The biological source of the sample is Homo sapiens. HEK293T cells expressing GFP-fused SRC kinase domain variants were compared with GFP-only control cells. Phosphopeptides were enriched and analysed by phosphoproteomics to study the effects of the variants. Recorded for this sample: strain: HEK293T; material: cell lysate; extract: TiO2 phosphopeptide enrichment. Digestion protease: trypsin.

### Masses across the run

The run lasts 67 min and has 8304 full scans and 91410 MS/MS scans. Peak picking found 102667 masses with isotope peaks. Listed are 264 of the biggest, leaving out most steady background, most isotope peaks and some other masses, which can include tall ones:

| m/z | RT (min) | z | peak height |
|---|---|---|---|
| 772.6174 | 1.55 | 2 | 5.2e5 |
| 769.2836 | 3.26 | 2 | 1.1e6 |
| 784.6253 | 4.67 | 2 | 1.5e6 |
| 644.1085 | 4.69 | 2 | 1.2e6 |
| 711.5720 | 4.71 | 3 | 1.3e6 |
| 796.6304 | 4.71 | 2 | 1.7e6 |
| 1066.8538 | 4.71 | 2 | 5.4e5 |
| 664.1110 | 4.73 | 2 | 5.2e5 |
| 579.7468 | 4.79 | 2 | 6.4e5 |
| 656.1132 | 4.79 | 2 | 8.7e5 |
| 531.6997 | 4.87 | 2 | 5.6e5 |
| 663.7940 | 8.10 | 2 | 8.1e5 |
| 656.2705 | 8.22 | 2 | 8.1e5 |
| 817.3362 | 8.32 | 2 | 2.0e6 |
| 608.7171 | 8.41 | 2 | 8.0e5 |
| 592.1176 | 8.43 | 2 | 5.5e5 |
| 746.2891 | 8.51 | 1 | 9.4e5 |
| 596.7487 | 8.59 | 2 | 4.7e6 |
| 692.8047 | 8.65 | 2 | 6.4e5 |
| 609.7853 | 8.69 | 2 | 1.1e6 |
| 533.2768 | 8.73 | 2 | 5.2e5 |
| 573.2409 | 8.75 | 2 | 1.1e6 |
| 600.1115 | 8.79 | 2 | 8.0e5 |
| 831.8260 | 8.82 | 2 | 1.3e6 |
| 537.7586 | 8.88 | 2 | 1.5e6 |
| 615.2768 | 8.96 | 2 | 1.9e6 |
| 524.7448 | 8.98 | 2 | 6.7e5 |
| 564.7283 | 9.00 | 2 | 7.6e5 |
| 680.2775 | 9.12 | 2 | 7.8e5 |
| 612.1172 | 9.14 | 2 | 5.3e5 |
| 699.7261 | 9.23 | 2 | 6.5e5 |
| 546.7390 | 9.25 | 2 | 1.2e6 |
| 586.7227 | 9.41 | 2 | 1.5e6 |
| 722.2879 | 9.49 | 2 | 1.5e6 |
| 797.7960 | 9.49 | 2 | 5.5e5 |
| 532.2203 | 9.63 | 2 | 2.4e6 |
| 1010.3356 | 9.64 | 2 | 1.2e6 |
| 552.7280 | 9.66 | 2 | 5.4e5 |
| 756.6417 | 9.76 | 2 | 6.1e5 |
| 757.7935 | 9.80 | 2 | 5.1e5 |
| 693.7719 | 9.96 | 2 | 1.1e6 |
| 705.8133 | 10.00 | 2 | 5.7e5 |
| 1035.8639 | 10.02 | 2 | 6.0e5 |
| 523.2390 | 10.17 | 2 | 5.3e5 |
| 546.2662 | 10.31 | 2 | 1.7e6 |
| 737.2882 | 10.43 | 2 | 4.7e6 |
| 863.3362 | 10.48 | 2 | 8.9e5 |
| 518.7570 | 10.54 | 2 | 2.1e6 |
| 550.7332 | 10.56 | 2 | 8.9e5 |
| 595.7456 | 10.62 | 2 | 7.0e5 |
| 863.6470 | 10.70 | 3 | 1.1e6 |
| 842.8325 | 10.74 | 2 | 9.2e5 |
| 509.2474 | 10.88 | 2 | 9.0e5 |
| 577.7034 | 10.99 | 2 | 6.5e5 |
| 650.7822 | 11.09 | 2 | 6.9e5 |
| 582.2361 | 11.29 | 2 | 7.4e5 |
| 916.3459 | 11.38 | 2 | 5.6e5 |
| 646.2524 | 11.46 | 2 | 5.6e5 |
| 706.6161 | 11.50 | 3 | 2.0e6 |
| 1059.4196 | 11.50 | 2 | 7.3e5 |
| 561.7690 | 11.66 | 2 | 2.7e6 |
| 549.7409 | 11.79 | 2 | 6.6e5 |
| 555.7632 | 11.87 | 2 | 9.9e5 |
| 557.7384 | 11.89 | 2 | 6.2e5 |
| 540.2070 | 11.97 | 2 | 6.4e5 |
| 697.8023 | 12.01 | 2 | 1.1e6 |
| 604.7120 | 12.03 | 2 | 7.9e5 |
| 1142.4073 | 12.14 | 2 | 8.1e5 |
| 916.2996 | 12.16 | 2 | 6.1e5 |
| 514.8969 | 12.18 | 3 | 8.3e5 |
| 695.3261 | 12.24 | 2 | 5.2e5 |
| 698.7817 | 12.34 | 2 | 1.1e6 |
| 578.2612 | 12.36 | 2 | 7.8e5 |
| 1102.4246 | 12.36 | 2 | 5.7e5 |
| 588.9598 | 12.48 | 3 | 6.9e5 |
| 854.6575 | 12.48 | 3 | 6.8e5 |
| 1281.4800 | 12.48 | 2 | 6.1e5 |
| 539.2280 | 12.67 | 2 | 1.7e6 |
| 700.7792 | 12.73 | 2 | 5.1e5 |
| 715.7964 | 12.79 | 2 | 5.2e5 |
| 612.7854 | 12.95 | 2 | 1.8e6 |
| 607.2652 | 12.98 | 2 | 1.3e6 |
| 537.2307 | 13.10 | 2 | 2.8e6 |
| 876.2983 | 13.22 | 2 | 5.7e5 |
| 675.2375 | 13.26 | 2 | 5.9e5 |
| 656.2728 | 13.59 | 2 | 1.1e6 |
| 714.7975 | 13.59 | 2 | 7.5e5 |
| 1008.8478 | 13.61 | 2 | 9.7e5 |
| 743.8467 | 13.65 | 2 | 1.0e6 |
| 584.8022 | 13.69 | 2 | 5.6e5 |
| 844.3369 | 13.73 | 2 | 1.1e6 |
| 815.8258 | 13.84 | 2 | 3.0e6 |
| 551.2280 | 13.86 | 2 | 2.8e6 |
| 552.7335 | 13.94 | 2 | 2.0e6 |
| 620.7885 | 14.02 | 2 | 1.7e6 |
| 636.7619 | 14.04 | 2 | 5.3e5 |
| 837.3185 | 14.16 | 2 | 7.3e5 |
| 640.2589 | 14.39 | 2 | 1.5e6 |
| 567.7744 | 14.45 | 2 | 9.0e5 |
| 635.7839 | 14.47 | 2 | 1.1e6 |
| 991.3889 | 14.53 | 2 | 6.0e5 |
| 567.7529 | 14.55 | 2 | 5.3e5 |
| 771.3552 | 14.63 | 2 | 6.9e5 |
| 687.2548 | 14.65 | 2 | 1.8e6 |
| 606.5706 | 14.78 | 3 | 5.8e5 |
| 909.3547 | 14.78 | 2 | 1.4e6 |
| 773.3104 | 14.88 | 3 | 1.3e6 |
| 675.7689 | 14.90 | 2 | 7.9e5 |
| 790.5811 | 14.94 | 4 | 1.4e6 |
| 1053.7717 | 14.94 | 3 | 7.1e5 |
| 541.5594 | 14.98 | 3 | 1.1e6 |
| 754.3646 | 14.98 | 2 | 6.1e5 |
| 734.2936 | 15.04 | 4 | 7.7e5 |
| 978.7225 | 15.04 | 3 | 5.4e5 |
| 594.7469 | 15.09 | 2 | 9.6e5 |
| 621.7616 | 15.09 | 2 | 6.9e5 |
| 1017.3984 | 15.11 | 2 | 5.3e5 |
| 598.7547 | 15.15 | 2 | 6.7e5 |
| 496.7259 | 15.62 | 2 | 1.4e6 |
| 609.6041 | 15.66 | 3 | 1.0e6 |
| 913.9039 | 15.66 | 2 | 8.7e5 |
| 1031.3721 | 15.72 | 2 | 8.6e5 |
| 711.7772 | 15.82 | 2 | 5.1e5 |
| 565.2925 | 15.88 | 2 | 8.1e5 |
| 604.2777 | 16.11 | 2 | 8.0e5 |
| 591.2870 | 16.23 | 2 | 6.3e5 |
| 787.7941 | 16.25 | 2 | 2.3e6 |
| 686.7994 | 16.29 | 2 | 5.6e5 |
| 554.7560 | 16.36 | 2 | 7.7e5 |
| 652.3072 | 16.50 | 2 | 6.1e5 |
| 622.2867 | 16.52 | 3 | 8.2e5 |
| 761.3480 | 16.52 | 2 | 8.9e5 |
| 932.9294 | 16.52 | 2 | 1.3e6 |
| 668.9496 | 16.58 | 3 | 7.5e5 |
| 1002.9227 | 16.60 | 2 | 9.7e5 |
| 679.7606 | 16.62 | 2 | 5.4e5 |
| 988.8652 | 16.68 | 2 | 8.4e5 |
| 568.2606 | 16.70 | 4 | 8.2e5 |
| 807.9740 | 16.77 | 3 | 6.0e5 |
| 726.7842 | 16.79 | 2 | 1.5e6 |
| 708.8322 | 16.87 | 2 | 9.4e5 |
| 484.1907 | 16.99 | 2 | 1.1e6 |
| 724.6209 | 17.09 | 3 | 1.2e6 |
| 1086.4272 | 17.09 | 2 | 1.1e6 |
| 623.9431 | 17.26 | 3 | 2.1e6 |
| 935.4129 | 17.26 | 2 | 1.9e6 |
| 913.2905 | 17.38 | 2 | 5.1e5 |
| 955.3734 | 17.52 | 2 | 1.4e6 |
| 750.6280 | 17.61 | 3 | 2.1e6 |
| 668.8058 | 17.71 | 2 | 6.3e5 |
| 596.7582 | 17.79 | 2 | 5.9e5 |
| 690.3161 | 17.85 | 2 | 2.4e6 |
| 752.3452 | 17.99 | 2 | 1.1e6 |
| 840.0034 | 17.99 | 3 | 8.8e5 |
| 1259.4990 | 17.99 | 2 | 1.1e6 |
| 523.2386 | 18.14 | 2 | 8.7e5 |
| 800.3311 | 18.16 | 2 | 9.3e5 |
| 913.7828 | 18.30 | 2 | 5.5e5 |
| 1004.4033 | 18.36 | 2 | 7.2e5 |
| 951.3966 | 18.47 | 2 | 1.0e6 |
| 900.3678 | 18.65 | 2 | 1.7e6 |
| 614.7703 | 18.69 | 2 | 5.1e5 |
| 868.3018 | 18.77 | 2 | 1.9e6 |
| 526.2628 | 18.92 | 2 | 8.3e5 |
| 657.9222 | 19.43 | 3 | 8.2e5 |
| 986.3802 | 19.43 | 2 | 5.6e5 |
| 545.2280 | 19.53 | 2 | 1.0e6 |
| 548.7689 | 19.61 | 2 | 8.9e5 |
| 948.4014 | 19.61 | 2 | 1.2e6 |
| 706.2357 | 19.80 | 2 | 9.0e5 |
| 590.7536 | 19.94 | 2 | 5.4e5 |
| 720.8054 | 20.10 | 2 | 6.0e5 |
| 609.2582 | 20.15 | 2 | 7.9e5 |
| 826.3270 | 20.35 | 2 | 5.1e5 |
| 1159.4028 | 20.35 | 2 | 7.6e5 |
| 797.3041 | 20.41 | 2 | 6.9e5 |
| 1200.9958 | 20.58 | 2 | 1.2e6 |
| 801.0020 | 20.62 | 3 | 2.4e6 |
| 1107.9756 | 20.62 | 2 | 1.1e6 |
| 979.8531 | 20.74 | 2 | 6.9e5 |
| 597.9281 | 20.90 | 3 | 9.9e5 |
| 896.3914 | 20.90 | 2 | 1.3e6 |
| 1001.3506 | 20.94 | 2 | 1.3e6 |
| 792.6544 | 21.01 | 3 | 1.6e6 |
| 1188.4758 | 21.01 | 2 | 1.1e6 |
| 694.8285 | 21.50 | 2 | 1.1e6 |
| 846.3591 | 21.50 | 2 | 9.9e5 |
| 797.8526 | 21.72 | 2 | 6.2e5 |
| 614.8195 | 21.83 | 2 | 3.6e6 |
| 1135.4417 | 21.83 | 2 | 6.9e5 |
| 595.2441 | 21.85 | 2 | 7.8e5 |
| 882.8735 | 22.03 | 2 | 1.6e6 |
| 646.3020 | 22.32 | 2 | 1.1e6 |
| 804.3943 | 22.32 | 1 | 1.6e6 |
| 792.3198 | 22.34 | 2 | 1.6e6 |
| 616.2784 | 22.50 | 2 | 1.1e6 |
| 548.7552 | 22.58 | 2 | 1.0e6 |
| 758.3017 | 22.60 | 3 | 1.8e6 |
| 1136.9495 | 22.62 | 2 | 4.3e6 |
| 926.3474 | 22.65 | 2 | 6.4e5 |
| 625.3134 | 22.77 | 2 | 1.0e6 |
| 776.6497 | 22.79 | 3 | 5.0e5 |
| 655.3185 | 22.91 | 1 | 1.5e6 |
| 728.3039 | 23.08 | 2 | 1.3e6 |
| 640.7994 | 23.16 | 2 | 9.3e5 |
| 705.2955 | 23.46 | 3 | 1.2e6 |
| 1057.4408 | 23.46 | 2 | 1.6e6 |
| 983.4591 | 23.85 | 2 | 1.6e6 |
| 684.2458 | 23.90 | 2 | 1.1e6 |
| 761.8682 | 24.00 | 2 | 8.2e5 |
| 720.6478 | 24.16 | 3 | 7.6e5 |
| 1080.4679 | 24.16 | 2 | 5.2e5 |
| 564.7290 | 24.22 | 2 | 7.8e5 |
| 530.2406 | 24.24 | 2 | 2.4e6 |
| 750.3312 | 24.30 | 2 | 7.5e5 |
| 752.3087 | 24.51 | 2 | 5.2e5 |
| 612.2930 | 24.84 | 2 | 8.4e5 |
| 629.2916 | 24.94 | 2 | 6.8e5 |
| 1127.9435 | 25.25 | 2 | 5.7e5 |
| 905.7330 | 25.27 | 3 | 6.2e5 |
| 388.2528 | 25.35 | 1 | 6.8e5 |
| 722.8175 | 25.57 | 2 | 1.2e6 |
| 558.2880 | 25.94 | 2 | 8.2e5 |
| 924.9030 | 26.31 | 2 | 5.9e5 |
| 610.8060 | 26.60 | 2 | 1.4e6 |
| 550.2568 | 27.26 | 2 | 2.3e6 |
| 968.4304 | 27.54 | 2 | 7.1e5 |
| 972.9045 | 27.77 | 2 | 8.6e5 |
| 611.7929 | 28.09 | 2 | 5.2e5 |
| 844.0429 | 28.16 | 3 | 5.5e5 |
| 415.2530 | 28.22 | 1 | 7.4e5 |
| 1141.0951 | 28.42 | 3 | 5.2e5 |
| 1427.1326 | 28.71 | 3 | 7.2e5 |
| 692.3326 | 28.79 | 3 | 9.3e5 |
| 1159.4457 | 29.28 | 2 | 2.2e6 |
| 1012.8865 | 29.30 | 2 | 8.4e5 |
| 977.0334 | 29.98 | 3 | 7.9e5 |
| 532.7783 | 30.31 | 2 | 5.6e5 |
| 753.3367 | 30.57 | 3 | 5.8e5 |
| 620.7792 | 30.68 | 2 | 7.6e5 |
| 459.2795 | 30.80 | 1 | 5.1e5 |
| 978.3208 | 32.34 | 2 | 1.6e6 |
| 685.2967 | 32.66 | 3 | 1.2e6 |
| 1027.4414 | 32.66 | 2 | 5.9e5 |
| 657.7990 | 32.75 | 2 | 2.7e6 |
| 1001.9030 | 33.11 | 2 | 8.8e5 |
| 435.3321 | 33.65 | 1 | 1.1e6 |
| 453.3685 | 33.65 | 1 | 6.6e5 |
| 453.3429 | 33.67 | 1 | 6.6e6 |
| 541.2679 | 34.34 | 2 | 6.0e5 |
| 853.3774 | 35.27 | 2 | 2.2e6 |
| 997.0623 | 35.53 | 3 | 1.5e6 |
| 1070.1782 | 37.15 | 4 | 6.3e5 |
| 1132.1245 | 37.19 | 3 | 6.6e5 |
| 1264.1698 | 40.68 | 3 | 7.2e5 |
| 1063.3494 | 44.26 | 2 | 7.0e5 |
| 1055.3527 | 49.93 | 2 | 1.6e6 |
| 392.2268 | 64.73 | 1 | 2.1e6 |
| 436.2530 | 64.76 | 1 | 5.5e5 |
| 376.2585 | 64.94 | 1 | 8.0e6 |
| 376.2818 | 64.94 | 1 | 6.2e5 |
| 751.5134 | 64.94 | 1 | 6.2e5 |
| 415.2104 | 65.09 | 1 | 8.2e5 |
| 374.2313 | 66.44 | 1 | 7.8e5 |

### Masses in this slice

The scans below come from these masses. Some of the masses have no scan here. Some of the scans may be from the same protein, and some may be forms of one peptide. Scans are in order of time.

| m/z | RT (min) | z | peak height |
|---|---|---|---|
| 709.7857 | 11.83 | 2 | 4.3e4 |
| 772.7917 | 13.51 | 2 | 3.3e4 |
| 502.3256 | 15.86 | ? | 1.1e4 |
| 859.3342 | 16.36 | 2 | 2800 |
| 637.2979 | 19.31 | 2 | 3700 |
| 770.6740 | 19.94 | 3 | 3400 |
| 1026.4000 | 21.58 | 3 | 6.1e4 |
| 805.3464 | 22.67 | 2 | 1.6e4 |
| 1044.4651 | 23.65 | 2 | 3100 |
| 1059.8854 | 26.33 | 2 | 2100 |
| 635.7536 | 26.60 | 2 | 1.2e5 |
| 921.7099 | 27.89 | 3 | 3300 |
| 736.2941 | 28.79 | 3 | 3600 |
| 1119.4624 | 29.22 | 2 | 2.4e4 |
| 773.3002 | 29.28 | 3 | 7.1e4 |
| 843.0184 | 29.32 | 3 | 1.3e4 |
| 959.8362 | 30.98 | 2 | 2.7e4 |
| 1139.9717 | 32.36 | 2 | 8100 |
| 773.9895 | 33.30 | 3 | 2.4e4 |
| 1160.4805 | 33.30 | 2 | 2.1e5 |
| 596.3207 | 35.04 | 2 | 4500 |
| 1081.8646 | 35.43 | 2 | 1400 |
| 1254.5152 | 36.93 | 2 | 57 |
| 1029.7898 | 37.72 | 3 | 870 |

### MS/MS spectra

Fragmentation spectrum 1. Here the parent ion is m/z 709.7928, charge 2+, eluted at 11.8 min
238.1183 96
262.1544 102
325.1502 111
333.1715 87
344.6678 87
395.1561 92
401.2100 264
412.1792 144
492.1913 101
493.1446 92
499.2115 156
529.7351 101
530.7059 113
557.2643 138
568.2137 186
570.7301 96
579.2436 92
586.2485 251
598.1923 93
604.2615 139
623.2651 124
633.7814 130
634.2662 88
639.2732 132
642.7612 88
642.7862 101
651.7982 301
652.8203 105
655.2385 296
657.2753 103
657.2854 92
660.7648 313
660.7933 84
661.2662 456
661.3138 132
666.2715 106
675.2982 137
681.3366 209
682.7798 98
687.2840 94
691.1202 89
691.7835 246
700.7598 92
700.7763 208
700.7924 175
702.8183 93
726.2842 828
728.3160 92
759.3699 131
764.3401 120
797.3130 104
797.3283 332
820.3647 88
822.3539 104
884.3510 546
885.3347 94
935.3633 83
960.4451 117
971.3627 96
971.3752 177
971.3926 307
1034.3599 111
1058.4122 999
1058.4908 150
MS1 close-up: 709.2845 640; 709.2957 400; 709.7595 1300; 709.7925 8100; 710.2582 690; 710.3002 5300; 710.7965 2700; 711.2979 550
Identified fragments: y3+ 401.21, y5-H3PO4+ 557.26, y4+ 568.21, y11-NH3++ 570.73, y11++ 579.24, b7-H2O+ 604.26, y5+ 655.24, y13-H2O++ 657.28, p-H3PO4++ 660.79, y13++ 666.27, b8-H2O+ 675.30, p-H2O++ 700.79, y6+ 726.28, b9+ 764.34, y7+ 797.31, y8+ 884.35, y10-H3PO4+ 960.45, y9+ 971.38, y10+ 1058.41
Candidates: {"SSSVSSSAASS(ph)PER": 0.95}

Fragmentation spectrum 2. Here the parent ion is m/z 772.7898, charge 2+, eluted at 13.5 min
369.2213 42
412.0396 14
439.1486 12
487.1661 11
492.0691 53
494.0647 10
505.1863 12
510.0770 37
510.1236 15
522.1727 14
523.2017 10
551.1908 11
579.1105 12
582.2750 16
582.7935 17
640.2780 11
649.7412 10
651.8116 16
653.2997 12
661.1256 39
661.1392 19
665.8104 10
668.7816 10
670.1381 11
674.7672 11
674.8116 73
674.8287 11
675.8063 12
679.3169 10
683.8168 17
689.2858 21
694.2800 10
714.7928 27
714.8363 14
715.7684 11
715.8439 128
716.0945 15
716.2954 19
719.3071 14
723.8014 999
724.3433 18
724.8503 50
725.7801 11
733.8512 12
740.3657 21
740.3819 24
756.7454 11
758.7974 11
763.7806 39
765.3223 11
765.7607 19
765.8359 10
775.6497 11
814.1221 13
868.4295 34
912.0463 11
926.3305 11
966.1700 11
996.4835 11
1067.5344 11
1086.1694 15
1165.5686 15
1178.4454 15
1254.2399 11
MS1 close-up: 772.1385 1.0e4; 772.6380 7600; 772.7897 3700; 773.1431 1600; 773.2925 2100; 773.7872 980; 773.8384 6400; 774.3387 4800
Identified fragments: b4-H2O+ 522.17, y12++ 689.29, p-H3PO4++ 723.80, p-H2O++ 763.78, b8-H3PO4+ 926.33
Candidates: {"S(ph)RSESETS(ph)TMAAK": 0.20, "S(ph)RS(ph)ESETSTMAAK": 0.15, "S(ph)RSES(ph)ETSTMAAK": 0.10, "S(ph)RSESET(ph)STMAAK": 0.05, "none of these": 0.50}
The site of the modification is ambiguous.

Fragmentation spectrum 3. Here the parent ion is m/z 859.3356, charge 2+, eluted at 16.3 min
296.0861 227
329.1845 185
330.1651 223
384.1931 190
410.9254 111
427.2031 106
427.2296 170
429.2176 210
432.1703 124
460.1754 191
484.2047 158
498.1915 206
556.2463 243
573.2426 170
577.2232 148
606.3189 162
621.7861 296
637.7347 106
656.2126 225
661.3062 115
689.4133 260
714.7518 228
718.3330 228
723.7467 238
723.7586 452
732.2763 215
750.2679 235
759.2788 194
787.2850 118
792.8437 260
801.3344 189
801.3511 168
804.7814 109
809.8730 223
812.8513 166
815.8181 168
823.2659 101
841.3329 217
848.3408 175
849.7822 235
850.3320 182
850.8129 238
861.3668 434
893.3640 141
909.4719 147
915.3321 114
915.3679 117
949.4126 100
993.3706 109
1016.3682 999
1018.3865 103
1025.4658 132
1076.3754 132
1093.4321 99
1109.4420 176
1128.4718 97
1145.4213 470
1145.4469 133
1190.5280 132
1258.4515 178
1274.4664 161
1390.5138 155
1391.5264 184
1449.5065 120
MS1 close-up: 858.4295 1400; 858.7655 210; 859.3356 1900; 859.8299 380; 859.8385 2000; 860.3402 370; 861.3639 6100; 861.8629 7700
Identified fragments: b4+ 329.18, y4+ 498.19, b6+ 573.24, y10++ 637.73, y12-H2O++ 714.75, y12++ 723.76, y13-H2O++ 750.27, y13++ 759.28, y14++ 815.82, p-H2O++ 850.33, p-NH3++ 850.81, y7+ 915.33, y8+ 1016.37, y9+ 1145.42, y10+ 1274.47
Candidates: {"SLAGDEETEC(cam)QSS(ph)PK": 0.75, "SLAGDEETEC(cam)QS(ph)SPK": 0.20}
The site of the modification is ambiguous.

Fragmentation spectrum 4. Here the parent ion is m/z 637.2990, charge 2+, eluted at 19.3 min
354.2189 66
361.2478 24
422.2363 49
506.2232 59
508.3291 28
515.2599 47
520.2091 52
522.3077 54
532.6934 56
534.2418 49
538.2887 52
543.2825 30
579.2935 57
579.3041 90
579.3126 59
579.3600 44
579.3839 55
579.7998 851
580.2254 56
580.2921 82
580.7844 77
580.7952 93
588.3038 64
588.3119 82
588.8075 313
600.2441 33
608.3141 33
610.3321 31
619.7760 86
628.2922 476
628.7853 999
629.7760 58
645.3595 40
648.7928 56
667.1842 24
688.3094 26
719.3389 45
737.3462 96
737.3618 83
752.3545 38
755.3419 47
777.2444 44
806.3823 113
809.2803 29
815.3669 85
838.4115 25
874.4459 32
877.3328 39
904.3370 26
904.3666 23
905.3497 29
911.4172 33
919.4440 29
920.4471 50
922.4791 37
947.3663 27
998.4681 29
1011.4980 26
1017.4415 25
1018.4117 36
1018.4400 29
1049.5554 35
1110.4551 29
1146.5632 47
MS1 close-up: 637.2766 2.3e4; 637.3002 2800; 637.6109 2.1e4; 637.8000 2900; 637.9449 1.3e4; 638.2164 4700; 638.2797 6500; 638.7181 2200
Identified fragments: y3+ 361.25, b9-H3PO4++ 515.26, p-H3PO4++ 588.31, y5+ 608.31, p-H2O++ 628.29, p-NH3++ 628.79, y6-H2O+ 719.34, y6+ 737.35, y7-H3PO4+ 806.38, b7-H3PO4+ 815.37, y7+ 904.37, y8+ 1017.44, y8+ isotope 1018.44, b9-NH3+ 1110.46
Candidates: {"QKLS(ph)EC(cam)SLTK": 0.98}

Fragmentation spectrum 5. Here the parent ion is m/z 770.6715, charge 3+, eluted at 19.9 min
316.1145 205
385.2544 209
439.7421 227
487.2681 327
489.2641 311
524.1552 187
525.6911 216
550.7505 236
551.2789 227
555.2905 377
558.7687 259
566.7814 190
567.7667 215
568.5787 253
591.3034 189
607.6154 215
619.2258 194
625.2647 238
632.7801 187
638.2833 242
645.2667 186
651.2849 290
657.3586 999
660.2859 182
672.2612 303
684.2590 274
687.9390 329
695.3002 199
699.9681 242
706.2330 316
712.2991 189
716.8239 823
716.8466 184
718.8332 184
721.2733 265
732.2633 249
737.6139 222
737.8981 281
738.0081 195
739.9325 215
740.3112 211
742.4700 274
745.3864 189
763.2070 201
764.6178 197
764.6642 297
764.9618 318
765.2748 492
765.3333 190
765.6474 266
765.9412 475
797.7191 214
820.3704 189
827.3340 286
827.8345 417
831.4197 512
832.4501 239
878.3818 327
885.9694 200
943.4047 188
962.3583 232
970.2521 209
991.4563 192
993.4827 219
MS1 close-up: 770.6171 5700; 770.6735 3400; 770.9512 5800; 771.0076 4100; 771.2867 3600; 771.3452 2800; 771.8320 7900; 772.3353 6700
Identified fragments: y5+ 489.26, b5-H3PO4+ 555.29, y13++ 632.78, b12-H2O++ 651.28, y7+ 657.36, b12++ 660.29, y15++ 716.82, p-H3PO4+++ 738.01, b13++ 740.31, p-H2O+++ 764.66, y17-H2O++ 820.37, b15++ 827.33, b15++ isotope 827.83, y9+ 831.42, b7+ 878.38, y10+ 991.46
Candidates: {"RESIS(ph)PQPADSAC(cam)SSPAPSTGK": 0.80, "RES(ph)ISPQPADSAC(cam)SSPAPSTGK": 0.10}
The site of the modification is ambiguous.

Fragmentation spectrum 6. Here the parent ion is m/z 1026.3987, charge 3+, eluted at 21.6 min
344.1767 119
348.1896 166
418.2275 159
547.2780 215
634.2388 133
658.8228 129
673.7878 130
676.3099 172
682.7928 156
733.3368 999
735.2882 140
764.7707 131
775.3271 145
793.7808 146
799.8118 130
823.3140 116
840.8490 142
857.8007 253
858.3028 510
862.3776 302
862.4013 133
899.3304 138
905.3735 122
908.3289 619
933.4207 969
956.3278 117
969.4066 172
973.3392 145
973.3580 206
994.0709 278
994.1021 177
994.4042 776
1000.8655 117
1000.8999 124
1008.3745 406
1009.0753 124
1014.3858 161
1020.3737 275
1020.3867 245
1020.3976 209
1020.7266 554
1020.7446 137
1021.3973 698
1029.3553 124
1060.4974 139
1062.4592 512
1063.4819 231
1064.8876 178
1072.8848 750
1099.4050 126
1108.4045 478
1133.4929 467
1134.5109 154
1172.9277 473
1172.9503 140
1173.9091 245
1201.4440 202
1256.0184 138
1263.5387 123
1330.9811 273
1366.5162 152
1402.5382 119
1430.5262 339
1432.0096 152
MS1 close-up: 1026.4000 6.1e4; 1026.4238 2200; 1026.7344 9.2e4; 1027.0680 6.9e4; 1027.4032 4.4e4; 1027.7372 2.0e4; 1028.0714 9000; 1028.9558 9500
Identified fragments: y4+ 418.23, y5+ 547.28, y13-NH3++ 673.79, y6+ 676.31, y7+ 733.34, b13++ 764.77, y15++ 775.33, b15++ 857.80, b15++ isotope 858.30, y8+ 862.38, b16-H2O++ 899.33, b16++ 908.33, y9+ 933.42, b8+ 956.33, b18++ 1008.37, p-H2O+++ 1020.40, p-NH3+++ 1020.73, y10+ 1062.46, b19++ 1072.88, b20-H2O++ 1099.41, b20++ 1108.40, y11+ 1133.49, b21++ 1172.93, b22++ 1201.44, y25++ 1402.54, b26++ 1430.53
Candidates: {"EGSS(ph)EKEEGEQEEGETEAEAEGEEAEAK": 0.70, "EGS(ph)SEKEEGEQEEGETEAEAEGEEAEAK": 0.25}
The site of the modification is ambiguous.

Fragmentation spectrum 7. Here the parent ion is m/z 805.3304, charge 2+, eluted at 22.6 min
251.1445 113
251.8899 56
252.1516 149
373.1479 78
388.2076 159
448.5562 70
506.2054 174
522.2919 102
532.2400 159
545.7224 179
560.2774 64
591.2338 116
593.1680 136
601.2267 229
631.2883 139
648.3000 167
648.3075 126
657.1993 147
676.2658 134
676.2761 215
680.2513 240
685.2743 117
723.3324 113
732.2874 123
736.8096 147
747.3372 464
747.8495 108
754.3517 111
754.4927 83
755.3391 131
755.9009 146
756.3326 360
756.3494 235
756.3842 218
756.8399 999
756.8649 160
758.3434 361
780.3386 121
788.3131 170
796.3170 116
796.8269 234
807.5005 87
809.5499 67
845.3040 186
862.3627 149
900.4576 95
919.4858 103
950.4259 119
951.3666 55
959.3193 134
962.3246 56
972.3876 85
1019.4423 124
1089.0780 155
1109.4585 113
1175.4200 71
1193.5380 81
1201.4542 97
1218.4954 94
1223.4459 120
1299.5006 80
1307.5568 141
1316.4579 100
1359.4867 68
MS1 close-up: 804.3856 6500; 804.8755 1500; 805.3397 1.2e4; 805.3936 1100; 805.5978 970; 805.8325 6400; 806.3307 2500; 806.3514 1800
Identified fragments: b3+ 388.21, y4+ 522.29, b10++ 601.23, b6-H3PO4+ 631.29, y11++ 680.25, b12++ 732.29, y12++ 736.81, p-H3PO4++ 756.35, p-H2O++ 796.32, p-NH3++ 796.83, y8-H2O+ 950.43, b8+ 959.32, b10+ 1201.45, b11-H3PO4+ 1218.50, b11+ 1316.46, y11+ 1359.49
Candidates: {"HIHS(ph)SSDDEIDFK": 0.45, "HIHSSS(ph)DDEIDFK": 0.30, "HIHSS(ph)SDDEIDFK": 0.25}
The site of the modification is ambiguous.

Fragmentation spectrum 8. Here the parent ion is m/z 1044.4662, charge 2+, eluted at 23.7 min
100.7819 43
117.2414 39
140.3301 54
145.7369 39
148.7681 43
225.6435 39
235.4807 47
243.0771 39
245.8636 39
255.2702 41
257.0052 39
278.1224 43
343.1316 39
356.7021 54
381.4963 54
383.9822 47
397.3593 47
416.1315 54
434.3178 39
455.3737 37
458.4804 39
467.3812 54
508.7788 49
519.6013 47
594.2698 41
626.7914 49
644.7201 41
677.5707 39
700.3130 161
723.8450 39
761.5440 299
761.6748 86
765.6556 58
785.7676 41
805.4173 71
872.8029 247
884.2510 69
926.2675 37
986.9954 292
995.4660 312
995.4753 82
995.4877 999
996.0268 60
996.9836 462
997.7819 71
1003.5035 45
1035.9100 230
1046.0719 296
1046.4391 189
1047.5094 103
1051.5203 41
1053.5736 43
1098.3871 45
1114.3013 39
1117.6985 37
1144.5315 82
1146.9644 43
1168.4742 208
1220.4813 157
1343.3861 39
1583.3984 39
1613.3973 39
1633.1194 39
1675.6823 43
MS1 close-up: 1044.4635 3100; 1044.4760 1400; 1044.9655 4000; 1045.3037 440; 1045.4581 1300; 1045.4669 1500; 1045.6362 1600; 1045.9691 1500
Identified fragments: y6+ 805.42, p-H3PO4++ 995.48, y9+ 1144.53, b11+ 1168.47
Candidates: {"LS(ph)PSTSGPHSHDYLPQER": 0.30, "LSPS(ph)TSGPHSHDYLPQER": 0.10, "LSPSTS(ph)GPHSHDYLPQER": 0.10, "LSPST(ph)SGPHSHDYLPQER": 0.05, "none of these": 0.45}
The site of the modification is ambiguous.

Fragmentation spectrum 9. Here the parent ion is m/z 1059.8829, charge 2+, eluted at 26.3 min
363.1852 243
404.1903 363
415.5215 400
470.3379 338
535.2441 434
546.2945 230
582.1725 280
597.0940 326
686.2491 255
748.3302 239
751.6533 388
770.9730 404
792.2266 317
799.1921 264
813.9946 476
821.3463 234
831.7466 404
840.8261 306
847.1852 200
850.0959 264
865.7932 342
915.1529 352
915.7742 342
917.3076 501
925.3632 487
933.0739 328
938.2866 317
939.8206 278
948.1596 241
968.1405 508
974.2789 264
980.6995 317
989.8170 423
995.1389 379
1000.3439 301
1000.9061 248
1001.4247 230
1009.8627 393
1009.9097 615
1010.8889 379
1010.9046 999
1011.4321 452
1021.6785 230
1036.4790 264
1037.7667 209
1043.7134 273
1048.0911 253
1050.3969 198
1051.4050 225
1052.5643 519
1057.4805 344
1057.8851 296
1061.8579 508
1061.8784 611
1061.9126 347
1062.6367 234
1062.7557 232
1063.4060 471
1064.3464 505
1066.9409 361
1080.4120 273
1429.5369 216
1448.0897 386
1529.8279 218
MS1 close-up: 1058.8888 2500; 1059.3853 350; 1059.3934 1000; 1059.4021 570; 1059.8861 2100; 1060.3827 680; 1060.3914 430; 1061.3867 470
Identified fragments: y3+ 363.19, y5+ 535.24, b4+ 582.17, p-H3PO4++ 1010.89
Candidates: {"NNWS(ph)FDHEEESEGDTDK": 0.55, "none of these": 0.45}

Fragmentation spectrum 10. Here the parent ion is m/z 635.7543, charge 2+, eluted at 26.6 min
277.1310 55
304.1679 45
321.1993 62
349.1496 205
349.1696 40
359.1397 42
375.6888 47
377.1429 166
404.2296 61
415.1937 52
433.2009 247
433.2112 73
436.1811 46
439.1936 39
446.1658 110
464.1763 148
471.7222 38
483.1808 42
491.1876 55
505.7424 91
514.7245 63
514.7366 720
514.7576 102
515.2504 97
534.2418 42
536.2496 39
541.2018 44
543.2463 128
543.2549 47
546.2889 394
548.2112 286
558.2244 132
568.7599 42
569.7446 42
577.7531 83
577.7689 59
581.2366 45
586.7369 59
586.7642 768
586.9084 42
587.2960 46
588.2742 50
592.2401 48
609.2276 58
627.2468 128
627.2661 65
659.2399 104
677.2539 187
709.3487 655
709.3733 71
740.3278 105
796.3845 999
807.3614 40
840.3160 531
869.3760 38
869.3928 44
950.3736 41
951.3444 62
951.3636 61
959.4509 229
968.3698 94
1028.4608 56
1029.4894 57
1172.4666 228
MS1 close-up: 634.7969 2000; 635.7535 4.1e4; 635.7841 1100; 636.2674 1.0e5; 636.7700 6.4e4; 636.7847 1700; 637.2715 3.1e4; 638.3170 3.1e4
Identified fragments: b4-H3PO4+ 377.14, y3-H2O+ 415.19, y3+ 433.20, b5-H3PO4+ 464.18, y7-NH3++ 471.72, y8-H3PO4++ 514.74, y9-H3PO4++ 543.25, y4+ 546.29, p-H3PO4++ 586.76, y9++ 592.24, p-NH3++ 627.25, y5+ 709.35, b7-H3PO4+ 740.33, y6+ 796.38, b8-H3PO4+ 869.38, y7+ 959.45, y8-H3PO4+ 1028.46
Candidates: {"SGS(ph)YSYLEER": 0.98}

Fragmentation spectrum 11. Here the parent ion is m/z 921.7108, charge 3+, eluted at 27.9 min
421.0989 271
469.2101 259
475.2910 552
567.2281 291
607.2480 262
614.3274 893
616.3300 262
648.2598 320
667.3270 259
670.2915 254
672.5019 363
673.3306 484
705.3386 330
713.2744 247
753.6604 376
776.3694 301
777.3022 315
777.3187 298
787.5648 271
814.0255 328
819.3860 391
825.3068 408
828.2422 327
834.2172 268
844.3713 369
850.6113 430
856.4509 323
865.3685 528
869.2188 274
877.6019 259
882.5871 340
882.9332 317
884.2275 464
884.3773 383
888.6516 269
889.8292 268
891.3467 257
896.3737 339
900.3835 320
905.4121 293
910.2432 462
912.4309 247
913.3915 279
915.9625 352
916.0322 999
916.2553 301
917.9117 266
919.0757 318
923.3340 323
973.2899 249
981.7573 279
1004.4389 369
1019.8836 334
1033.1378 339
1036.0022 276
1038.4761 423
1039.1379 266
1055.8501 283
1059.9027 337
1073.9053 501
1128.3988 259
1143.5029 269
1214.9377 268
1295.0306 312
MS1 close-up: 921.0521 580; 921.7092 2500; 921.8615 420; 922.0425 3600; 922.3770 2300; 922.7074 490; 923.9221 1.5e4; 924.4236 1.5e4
Identified fragments: b8-H3PO4++ 469.21, y4+ 475.29, b10++ 648.26, y11++ 670.29, y6+ 705.34, b12++ 777.30, y7+ 819.39, p-NH3+++ 916.03
Candidates: {"RKLSSS(ph)S(ph)EPYEEDEFNDDQSIK": 0.20, "RKLSS(ph)SS(ph)EPYEEDEFNDDQSIK": 0.15, "RKLS(ph)SSS(ph)EPYEEDEFNDDQSIK": 0.15, "RKLSSSS(ph)EPY(ph)EEDEFNDDQSIK": 0.10, "none of these": 0.40}
The site of the modification is ambiguous.

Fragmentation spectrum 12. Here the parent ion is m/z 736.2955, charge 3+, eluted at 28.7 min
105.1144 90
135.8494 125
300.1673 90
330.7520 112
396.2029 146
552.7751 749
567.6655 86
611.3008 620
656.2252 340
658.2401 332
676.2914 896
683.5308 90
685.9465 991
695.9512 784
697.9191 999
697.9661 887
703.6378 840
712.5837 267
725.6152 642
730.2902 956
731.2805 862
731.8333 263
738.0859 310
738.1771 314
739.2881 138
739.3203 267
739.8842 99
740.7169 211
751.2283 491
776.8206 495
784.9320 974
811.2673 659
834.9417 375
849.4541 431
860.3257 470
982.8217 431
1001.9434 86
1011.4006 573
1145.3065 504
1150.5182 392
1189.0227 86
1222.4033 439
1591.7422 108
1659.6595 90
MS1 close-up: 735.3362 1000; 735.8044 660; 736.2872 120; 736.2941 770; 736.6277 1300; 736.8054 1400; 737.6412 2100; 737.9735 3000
Identified fragments: none
Candidates: no peptide assigned

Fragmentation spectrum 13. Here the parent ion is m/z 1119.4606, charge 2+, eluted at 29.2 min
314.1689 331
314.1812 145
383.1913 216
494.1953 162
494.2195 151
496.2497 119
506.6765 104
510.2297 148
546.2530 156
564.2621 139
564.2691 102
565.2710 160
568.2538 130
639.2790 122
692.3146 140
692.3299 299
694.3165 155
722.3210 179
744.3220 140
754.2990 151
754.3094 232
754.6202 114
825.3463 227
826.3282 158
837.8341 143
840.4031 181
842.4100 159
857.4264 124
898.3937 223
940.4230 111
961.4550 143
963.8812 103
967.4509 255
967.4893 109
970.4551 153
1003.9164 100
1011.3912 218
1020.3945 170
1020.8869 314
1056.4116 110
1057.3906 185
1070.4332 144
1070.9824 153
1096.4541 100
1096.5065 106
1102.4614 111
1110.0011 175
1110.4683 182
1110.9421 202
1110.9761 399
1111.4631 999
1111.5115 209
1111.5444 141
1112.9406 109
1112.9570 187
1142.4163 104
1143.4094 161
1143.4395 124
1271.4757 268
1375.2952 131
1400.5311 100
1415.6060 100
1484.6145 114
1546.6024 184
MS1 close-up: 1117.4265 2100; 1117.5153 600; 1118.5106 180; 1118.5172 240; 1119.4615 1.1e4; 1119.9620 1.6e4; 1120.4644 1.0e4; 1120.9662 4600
Identified fragments: b3+ 314.17, y4+ 510.23, b5-H2O+ 546.25, b5+ 564.27, y5+ 639.28, b6+ 692.33, y6+ 754.30, y7+ 825.35, y14++ 837.83, b8+ 967.45, y17-H2O++ 1011.39, y17++ 1020.39, b9+ 1096.51, p-H2O++ 1110.47, p-NH3++ 1110.94, p-H2O++ isotope 1110.98, y10+ 1142.42, y11+ 1271.48, b13+ 1484.61, y13+ 1546.60
Candidates: {"VVDYSQFQESDDADEDYGR": 0.99}

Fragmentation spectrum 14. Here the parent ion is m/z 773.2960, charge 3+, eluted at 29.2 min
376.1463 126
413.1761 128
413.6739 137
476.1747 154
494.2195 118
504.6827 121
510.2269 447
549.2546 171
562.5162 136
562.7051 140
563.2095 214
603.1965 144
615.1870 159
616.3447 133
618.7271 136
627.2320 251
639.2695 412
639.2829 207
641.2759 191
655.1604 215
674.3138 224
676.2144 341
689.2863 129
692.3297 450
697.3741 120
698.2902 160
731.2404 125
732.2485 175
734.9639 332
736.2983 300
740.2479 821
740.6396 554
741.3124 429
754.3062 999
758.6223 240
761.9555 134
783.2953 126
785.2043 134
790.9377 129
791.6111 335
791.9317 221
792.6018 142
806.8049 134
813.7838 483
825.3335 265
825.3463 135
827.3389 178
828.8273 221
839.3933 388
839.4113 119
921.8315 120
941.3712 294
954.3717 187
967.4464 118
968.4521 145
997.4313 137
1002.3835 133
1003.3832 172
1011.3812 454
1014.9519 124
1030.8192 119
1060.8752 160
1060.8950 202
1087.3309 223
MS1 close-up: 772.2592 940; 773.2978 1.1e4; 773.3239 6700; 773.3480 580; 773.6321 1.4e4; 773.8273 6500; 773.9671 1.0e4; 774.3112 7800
Relative to scan 13, this peptide measures about 79.96 Da heavier. Shared peaks include scan 13's b6+, b8+, y4+, y5+, y6+ and y7+.
Identified fragments: y7++ 413.18, y4+ 510.23, y10-H3PO4++ 562.71, y10-NH3++ 603.20, y11-H3PO4++ 627.23, y5+ 639.27, b6-H2O+ 674.31, y11++ 676.21, b6+ 692.33, y12-H2O++ 731.24, y6-H2O+ 736.30, y12++ 740.25, p-H3PO4+++ 740.64, y6+ 754.31, y13++ 813.78, y7+ 825.33, y14-H3PO4++ 828.83, b7+ 839.39, b8+ 967.45, y17-H3PO4++ 1011.38
Candidates: {"VVDYSQFQES(ph)DDADEDYGR": 0.99}

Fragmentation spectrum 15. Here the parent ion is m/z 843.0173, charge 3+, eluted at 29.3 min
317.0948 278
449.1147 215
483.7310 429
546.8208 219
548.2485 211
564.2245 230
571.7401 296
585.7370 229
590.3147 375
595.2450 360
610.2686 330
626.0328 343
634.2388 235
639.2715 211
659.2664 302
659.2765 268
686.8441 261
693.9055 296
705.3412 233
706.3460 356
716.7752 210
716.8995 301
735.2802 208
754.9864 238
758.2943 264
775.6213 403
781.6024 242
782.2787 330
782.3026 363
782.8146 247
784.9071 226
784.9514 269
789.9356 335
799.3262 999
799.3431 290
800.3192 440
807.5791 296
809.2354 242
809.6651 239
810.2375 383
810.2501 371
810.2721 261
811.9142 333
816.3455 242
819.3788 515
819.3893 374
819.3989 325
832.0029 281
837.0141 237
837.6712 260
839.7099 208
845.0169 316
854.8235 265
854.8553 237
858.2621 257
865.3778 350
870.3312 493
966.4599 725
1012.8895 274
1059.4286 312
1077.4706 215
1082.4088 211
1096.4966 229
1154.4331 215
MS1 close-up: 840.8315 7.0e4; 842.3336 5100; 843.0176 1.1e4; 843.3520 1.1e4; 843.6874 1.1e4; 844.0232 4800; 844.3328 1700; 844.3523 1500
Identified fragments: y8++ 483.73, y9++ 548.25, b10-H2O++ 585.74, y5+ 590.31, b11-H3PO4++ 610.27, int(PYEED) 634.24, b11++ 659.27, y6+ 705.34, b12++ 716.78, b7-NH3+ 782.30, b7+ 799.33, y20+++ 800.32, y13++ 816.35, y7+ 819.39, p-H2O+++ 837.01, b14++ 854.82, y8+ 966.46, y16++ 1012.89, b9+ 1059.43, y9-H2O+ 1077.47, b18-NH3++ 1082.41
Candidates: {"KLSSSS(ph)EPYEEDEFNDDQSIK": 0.25, "KLSSS(ph)SEPYEEDEFNDDQSIK": 0.25, "KLSS(ph)SSEPYEEDEFNDDQSIK": 0.20, "KLS(ph)SSSEPYEEDEFNDDQSIK": 0.20}
The site of the modification is ambiguous.

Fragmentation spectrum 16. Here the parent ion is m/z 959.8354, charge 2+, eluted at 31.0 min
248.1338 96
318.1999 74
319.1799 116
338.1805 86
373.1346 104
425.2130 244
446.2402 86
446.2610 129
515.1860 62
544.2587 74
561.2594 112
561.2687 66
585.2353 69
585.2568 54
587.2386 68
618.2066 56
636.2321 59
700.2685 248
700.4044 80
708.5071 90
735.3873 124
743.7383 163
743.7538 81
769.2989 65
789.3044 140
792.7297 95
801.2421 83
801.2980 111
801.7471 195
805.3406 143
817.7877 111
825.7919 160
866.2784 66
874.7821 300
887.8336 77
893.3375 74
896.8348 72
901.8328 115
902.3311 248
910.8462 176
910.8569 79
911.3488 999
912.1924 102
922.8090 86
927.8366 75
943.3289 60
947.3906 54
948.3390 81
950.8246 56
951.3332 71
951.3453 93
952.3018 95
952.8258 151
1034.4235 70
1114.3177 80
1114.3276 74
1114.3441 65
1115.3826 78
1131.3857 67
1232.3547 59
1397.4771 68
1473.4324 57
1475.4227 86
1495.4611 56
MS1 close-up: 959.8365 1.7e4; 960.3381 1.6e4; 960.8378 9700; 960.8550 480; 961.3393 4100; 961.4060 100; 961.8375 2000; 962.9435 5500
Identified fragments: y2+ 338.18, int(QDE) 373.13, y3+ 425.21, b4+ 446.24, b5+ 561.27, y4+ 585.24, y5+ 700.27, y6-H3PO4+ 769.30, y12-NH3++ 792.73, y12++ 801.24, b7+ 805.34, y13-H3PO4++ 825.79, y13-NH3++ 866.28, y13++ 874.78, p-H3PO4++ 910.85, y14-NH3++ 922.81, p-H2O++ 950.82, p-NH3++ 951.33, y8+ 1114.33, y9-H3PO4+ 1131.39, y11+ 1473.43
Candidates: {"GLFQDEDSC(cam)S(ph)DC(cam)SYR": 0.75, "GLFQDEDS(ph)C(cam)SDC(cam)SYR": 0.20}
The site of the modification is ambiguous.

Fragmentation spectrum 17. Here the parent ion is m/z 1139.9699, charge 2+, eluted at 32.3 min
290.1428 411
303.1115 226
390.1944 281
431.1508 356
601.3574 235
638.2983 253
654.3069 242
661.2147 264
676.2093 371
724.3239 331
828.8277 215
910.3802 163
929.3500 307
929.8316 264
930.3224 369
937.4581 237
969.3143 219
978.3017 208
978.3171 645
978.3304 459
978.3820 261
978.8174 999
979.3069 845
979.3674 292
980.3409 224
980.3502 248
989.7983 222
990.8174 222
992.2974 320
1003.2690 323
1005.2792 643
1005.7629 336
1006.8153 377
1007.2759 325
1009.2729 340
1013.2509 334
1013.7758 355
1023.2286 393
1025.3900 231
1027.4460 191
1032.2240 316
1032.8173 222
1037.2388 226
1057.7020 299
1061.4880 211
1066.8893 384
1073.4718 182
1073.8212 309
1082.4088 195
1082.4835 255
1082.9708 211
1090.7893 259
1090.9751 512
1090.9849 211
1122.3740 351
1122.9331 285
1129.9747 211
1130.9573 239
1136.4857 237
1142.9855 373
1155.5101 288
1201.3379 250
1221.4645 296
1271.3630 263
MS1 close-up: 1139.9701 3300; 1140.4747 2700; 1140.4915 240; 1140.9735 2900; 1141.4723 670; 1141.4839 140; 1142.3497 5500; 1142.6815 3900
Identified fragments: b6-H3PO4+ 654.31, y6+ 724.32, b9+ 1025.39, p-H3PO4++ 1090.98, p-H2O++ 1130.96, y10-NH3+ 1136.49
Candidates: {"ELNS(ph)EVGSETESNVDSEFAR": 0.35, "ELNSEVGSETES(ph)NVDSEFAR": 0.10, "MASEREGSGSSGT(ph)GEQKEDQK as its M+1 isotope": 0.05, "ELNSEVGS(ph)ETESNVDSEFAR": 0.05, "none of these": 0.45}

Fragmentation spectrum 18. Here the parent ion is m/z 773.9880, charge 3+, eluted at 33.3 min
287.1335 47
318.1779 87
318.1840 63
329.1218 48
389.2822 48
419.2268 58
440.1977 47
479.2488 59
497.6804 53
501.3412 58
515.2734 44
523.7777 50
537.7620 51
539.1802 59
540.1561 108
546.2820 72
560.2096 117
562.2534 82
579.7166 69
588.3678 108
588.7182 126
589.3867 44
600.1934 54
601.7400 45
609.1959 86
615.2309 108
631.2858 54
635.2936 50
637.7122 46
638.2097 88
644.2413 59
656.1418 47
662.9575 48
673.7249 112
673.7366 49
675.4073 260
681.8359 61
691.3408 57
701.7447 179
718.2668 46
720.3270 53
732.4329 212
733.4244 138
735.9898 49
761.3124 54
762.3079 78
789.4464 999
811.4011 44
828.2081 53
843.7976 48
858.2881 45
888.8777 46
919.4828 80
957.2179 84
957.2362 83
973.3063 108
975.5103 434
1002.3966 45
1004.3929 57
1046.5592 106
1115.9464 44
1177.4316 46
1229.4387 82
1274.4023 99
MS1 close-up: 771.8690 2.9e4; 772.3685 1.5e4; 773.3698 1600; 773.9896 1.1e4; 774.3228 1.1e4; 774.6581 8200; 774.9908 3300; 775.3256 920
Identified fragments: b3+ 318.18, y10-H2O++ 479.25, y4+ 501.34, y11-NH3++ 515.27, y11++ 523.78, b5+ 562.25, y5+ 588.37, y6+ 675.41, y7+ 732.43, y8+ 789.45, b7+ 858.29, b8+ 973.31, y10+ 975.51, b9-H3PO4+ 1004.39, y11+ 1046.56, y21-H2O++ 1115.95, b11+ 1274.40
Candidates: {"AFVEDS(ph)EDEDGAGEGGSSLLQK": 0.99}

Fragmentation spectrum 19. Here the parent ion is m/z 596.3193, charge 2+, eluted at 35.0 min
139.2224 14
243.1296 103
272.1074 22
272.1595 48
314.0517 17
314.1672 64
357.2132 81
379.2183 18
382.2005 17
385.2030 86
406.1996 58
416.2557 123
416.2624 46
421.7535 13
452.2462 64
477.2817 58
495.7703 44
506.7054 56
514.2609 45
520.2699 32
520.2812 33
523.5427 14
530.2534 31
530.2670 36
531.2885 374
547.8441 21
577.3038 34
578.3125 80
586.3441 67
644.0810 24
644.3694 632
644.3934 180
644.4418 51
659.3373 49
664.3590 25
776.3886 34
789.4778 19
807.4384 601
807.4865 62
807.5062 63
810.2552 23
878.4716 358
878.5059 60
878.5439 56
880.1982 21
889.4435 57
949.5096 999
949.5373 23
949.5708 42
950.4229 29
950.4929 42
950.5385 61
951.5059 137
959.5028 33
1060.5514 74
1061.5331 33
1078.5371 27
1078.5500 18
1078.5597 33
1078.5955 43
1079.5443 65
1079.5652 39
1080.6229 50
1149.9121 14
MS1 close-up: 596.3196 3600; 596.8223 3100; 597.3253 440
Identified fragments: b2+ 243.13, b3+ 314.17, a4+ 357.21, b4+ 385.20, y3+ 416.26, y4-NH3+ 514.26, b5-H2O+ 530.27, y4+ 531.29, y5+ 644.37, b7+ 776.39, y6+ 807.44, y7+ 878.47, y8+ 949.51, y9-H2O+ 1060.55, y9-NH3+ 1061.53, y9+ 1078.55
Candidates: {"LEAAYLDLQR": 0.99}

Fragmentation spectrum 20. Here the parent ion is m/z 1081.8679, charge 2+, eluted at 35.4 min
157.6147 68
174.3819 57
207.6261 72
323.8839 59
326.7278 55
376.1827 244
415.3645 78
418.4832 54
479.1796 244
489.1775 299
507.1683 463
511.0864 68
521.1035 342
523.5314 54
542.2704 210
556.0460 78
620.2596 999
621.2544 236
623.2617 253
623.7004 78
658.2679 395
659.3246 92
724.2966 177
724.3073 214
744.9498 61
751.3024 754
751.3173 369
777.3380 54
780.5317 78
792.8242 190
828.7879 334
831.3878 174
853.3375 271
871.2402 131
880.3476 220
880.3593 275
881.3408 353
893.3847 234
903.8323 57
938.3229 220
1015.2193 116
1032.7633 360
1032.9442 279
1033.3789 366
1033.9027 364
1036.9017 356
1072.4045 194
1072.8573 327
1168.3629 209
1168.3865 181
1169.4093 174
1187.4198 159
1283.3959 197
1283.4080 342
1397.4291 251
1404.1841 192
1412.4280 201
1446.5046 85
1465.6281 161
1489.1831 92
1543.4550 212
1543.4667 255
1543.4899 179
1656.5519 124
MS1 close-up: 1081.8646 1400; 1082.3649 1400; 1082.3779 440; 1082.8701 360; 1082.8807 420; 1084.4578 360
Identified fragments: a4+ 479.18, b4+ 507.17, b5+ 620.26, b6+ 751.30, y14++ 828.79, b7+ 880.35, y8+ 938.32, p-H2O++ 1072.86, y10+ 1168.36, y11+ 1283.40, y12+ 1412.43, y13+ 1543.47, y14+ 1656.55
Candidates: {"DEDFLMEDDDDSDY(ph)GSSK": 0.50, "none of these": 0.50}

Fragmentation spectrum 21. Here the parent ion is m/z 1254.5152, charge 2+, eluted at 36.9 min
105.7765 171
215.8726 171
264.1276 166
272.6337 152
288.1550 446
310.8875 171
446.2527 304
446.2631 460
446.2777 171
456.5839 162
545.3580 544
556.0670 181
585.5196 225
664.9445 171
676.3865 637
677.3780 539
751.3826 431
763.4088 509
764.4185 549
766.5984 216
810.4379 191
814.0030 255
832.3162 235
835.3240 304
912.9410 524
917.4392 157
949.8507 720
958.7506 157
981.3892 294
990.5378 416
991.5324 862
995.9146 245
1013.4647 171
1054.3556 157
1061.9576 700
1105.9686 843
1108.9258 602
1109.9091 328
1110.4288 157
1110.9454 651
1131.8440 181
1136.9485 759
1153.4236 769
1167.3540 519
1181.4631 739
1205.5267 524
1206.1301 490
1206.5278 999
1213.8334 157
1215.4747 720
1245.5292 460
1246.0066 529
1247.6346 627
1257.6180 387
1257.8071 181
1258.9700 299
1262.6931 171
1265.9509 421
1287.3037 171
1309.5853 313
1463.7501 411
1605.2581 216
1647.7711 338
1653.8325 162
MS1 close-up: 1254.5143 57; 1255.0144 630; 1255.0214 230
Identified fragments: b3+ 288.16, y4+ 446.26, y7+ 763.41, b8-H3PO4+ 832.32, y9+ 990.54, y19-H3PO4++ 1061.96, y19++ 1110.95, p-H3PO4++ 1205.53, p-H2O++ 1245.53, p-NH3++ 1246.01, y11+ 1247.63, y15-H3PO4+ 1647.77
Candidates: {"SSLSNC(cam)NS(ph)DSEQENISMVEGLK": 0.45, "SSLSNC(cam)NSDS(ph)EQENISMVEGLK": 0.40, "none of these": 0.15}
The site of the modification is ambiguous.

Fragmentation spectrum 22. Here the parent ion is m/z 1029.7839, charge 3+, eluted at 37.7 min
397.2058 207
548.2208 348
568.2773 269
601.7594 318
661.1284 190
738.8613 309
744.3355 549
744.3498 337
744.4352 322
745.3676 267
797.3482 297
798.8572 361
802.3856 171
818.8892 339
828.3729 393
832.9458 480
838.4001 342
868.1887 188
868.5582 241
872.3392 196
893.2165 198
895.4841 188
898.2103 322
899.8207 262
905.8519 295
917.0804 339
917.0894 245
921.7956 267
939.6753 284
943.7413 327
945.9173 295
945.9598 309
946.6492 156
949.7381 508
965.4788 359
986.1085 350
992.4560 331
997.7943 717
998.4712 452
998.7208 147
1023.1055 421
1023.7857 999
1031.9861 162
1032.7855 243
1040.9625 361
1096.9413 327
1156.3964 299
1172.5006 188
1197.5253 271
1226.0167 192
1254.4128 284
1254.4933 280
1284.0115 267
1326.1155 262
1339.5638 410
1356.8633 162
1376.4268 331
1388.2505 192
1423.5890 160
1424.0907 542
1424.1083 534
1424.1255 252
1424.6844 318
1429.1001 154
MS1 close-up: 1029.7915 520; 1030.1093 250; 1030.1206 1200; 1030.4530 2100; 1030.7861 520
Identified fragments: y4+ 548.22, y10++ 601.76, y6+ 744.35, b9+ 895.48, y17-H3PO4++ 945.92, p-H2O+++ 1023.79, y19++ 1096.94, y24++ 1339.56, y26++ 1423.59
Candidates: {"QLPALDGSLM(ox)GPES(ph)PPAQEEEAPVS(ph)PHK": 0.90}

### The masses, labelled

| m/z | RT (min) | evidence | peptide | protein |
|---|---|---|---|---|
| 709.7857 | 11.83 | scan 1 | SSSVSSSAASS(ph)PER | PHIP |
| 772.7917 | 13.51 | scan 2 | S(ph)RSESETS(ph)TMAAK (only a guess) | ARK2N, if the peptide is right |
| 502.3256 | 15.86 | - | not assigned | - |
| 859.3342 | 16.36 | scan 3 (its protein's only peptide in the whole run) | SLAGDEETEC(cam)QSS(ph)PK (site uncertain) | TRPT1 (rests on one peptide) |
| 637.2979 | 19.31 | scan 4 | QKLS(ph)EC(cam)SLTK | PUS7 |
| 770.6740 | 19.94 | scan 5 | RESIS(ph)PQPADSAC(cam)SSPAPSTGK (site uncertain) | SENP6 |
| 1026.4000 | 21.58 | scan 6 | EGSS(ph)EKEEGEQEEGETEAEAEGEEAEAK (site uncertain) | NEFM |
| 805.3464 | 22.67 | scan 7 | HIHS(ph)SSDDEIDFK (site uncertain) | PPP6R3 |
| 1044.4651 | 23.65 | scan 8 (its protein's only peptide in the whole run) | LS(ph)PSTSGPHSHDYLPQER (only a guess) | MOV10, if the peptide is right (rests on one peptide) |
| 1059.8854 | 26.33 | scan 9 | NNWS(ph)FDHEEESEGDTDK (uncertain) | SENP6, if the peptide is right |
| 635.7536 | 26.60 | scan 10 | SGS(ph)YSYLEER | PPP1R12A |
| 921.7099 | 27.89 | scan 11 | RKLSSS(ph)S(ph)EPYEEDEFNDDQSIK (only a guess) | SMARCAD1, if the peptide is right |
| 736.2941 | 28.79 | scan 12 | not assigned | - |
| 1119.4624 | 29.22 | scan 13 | VVDYSQFQESDDADEDYGR | NUCKS1 |
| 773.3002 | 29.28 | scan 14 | VVDYSQFQES(ph)DDADEDYGR | NUCKS1 |
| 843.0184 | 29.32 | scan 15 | KLSSSS(ph)EPYEEDEFNDDQSIK (site uncertain) | SMARCAD1 |
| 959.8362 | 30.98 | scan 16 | GLFQDEDSC(cam)S(ph)DC(cam)SYR (site uncertain) | SHCBP1 |
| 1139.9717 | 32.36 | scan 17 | ELNS(ph)EVGSETESNVDSEFAR (only a guess) | DTNA, if the peptide is right |
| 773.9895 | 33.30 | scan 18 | AFVEDS(ph)EDEDGAGEGGSSLLQK | KRI1 |
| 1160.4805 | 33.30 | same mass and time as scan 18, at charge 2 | AFVEDS(ph)EDEDGAGEGGSSLLQK | KRI1 |
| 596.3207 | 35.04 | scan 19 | LEAAYLDLQR | TBCA |
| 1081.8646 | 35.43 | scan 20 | DEDFLMEDDDDSDY(ph)GSSK (only a guess) | NUCKS1, if the peptide is right |
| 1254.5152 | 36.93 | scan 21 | SSLSNC(cam)NS(ph)DSEQENISMVEGLK (site uncertain) | SHCBP1 |
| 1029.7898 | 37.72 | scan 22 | QLPALDGSLM(ox)GPES(ph)PPAQEEEAPVS(ph)PHK | KRI1 |

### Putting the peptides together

- Scans 16 and 21: 2 peptides of SHC SH2 domain-binding protein 1 (SHCBP1, Q8NEM2). These scans cover residues 35-49 and 266-287 of its 672 residues.
- Scans 18 and 22: 2 peptides of Protein KRI1 homolog (KRI1, Q8N9T8). These scans cover residues 166-187 and 615-642 of its 703 residues.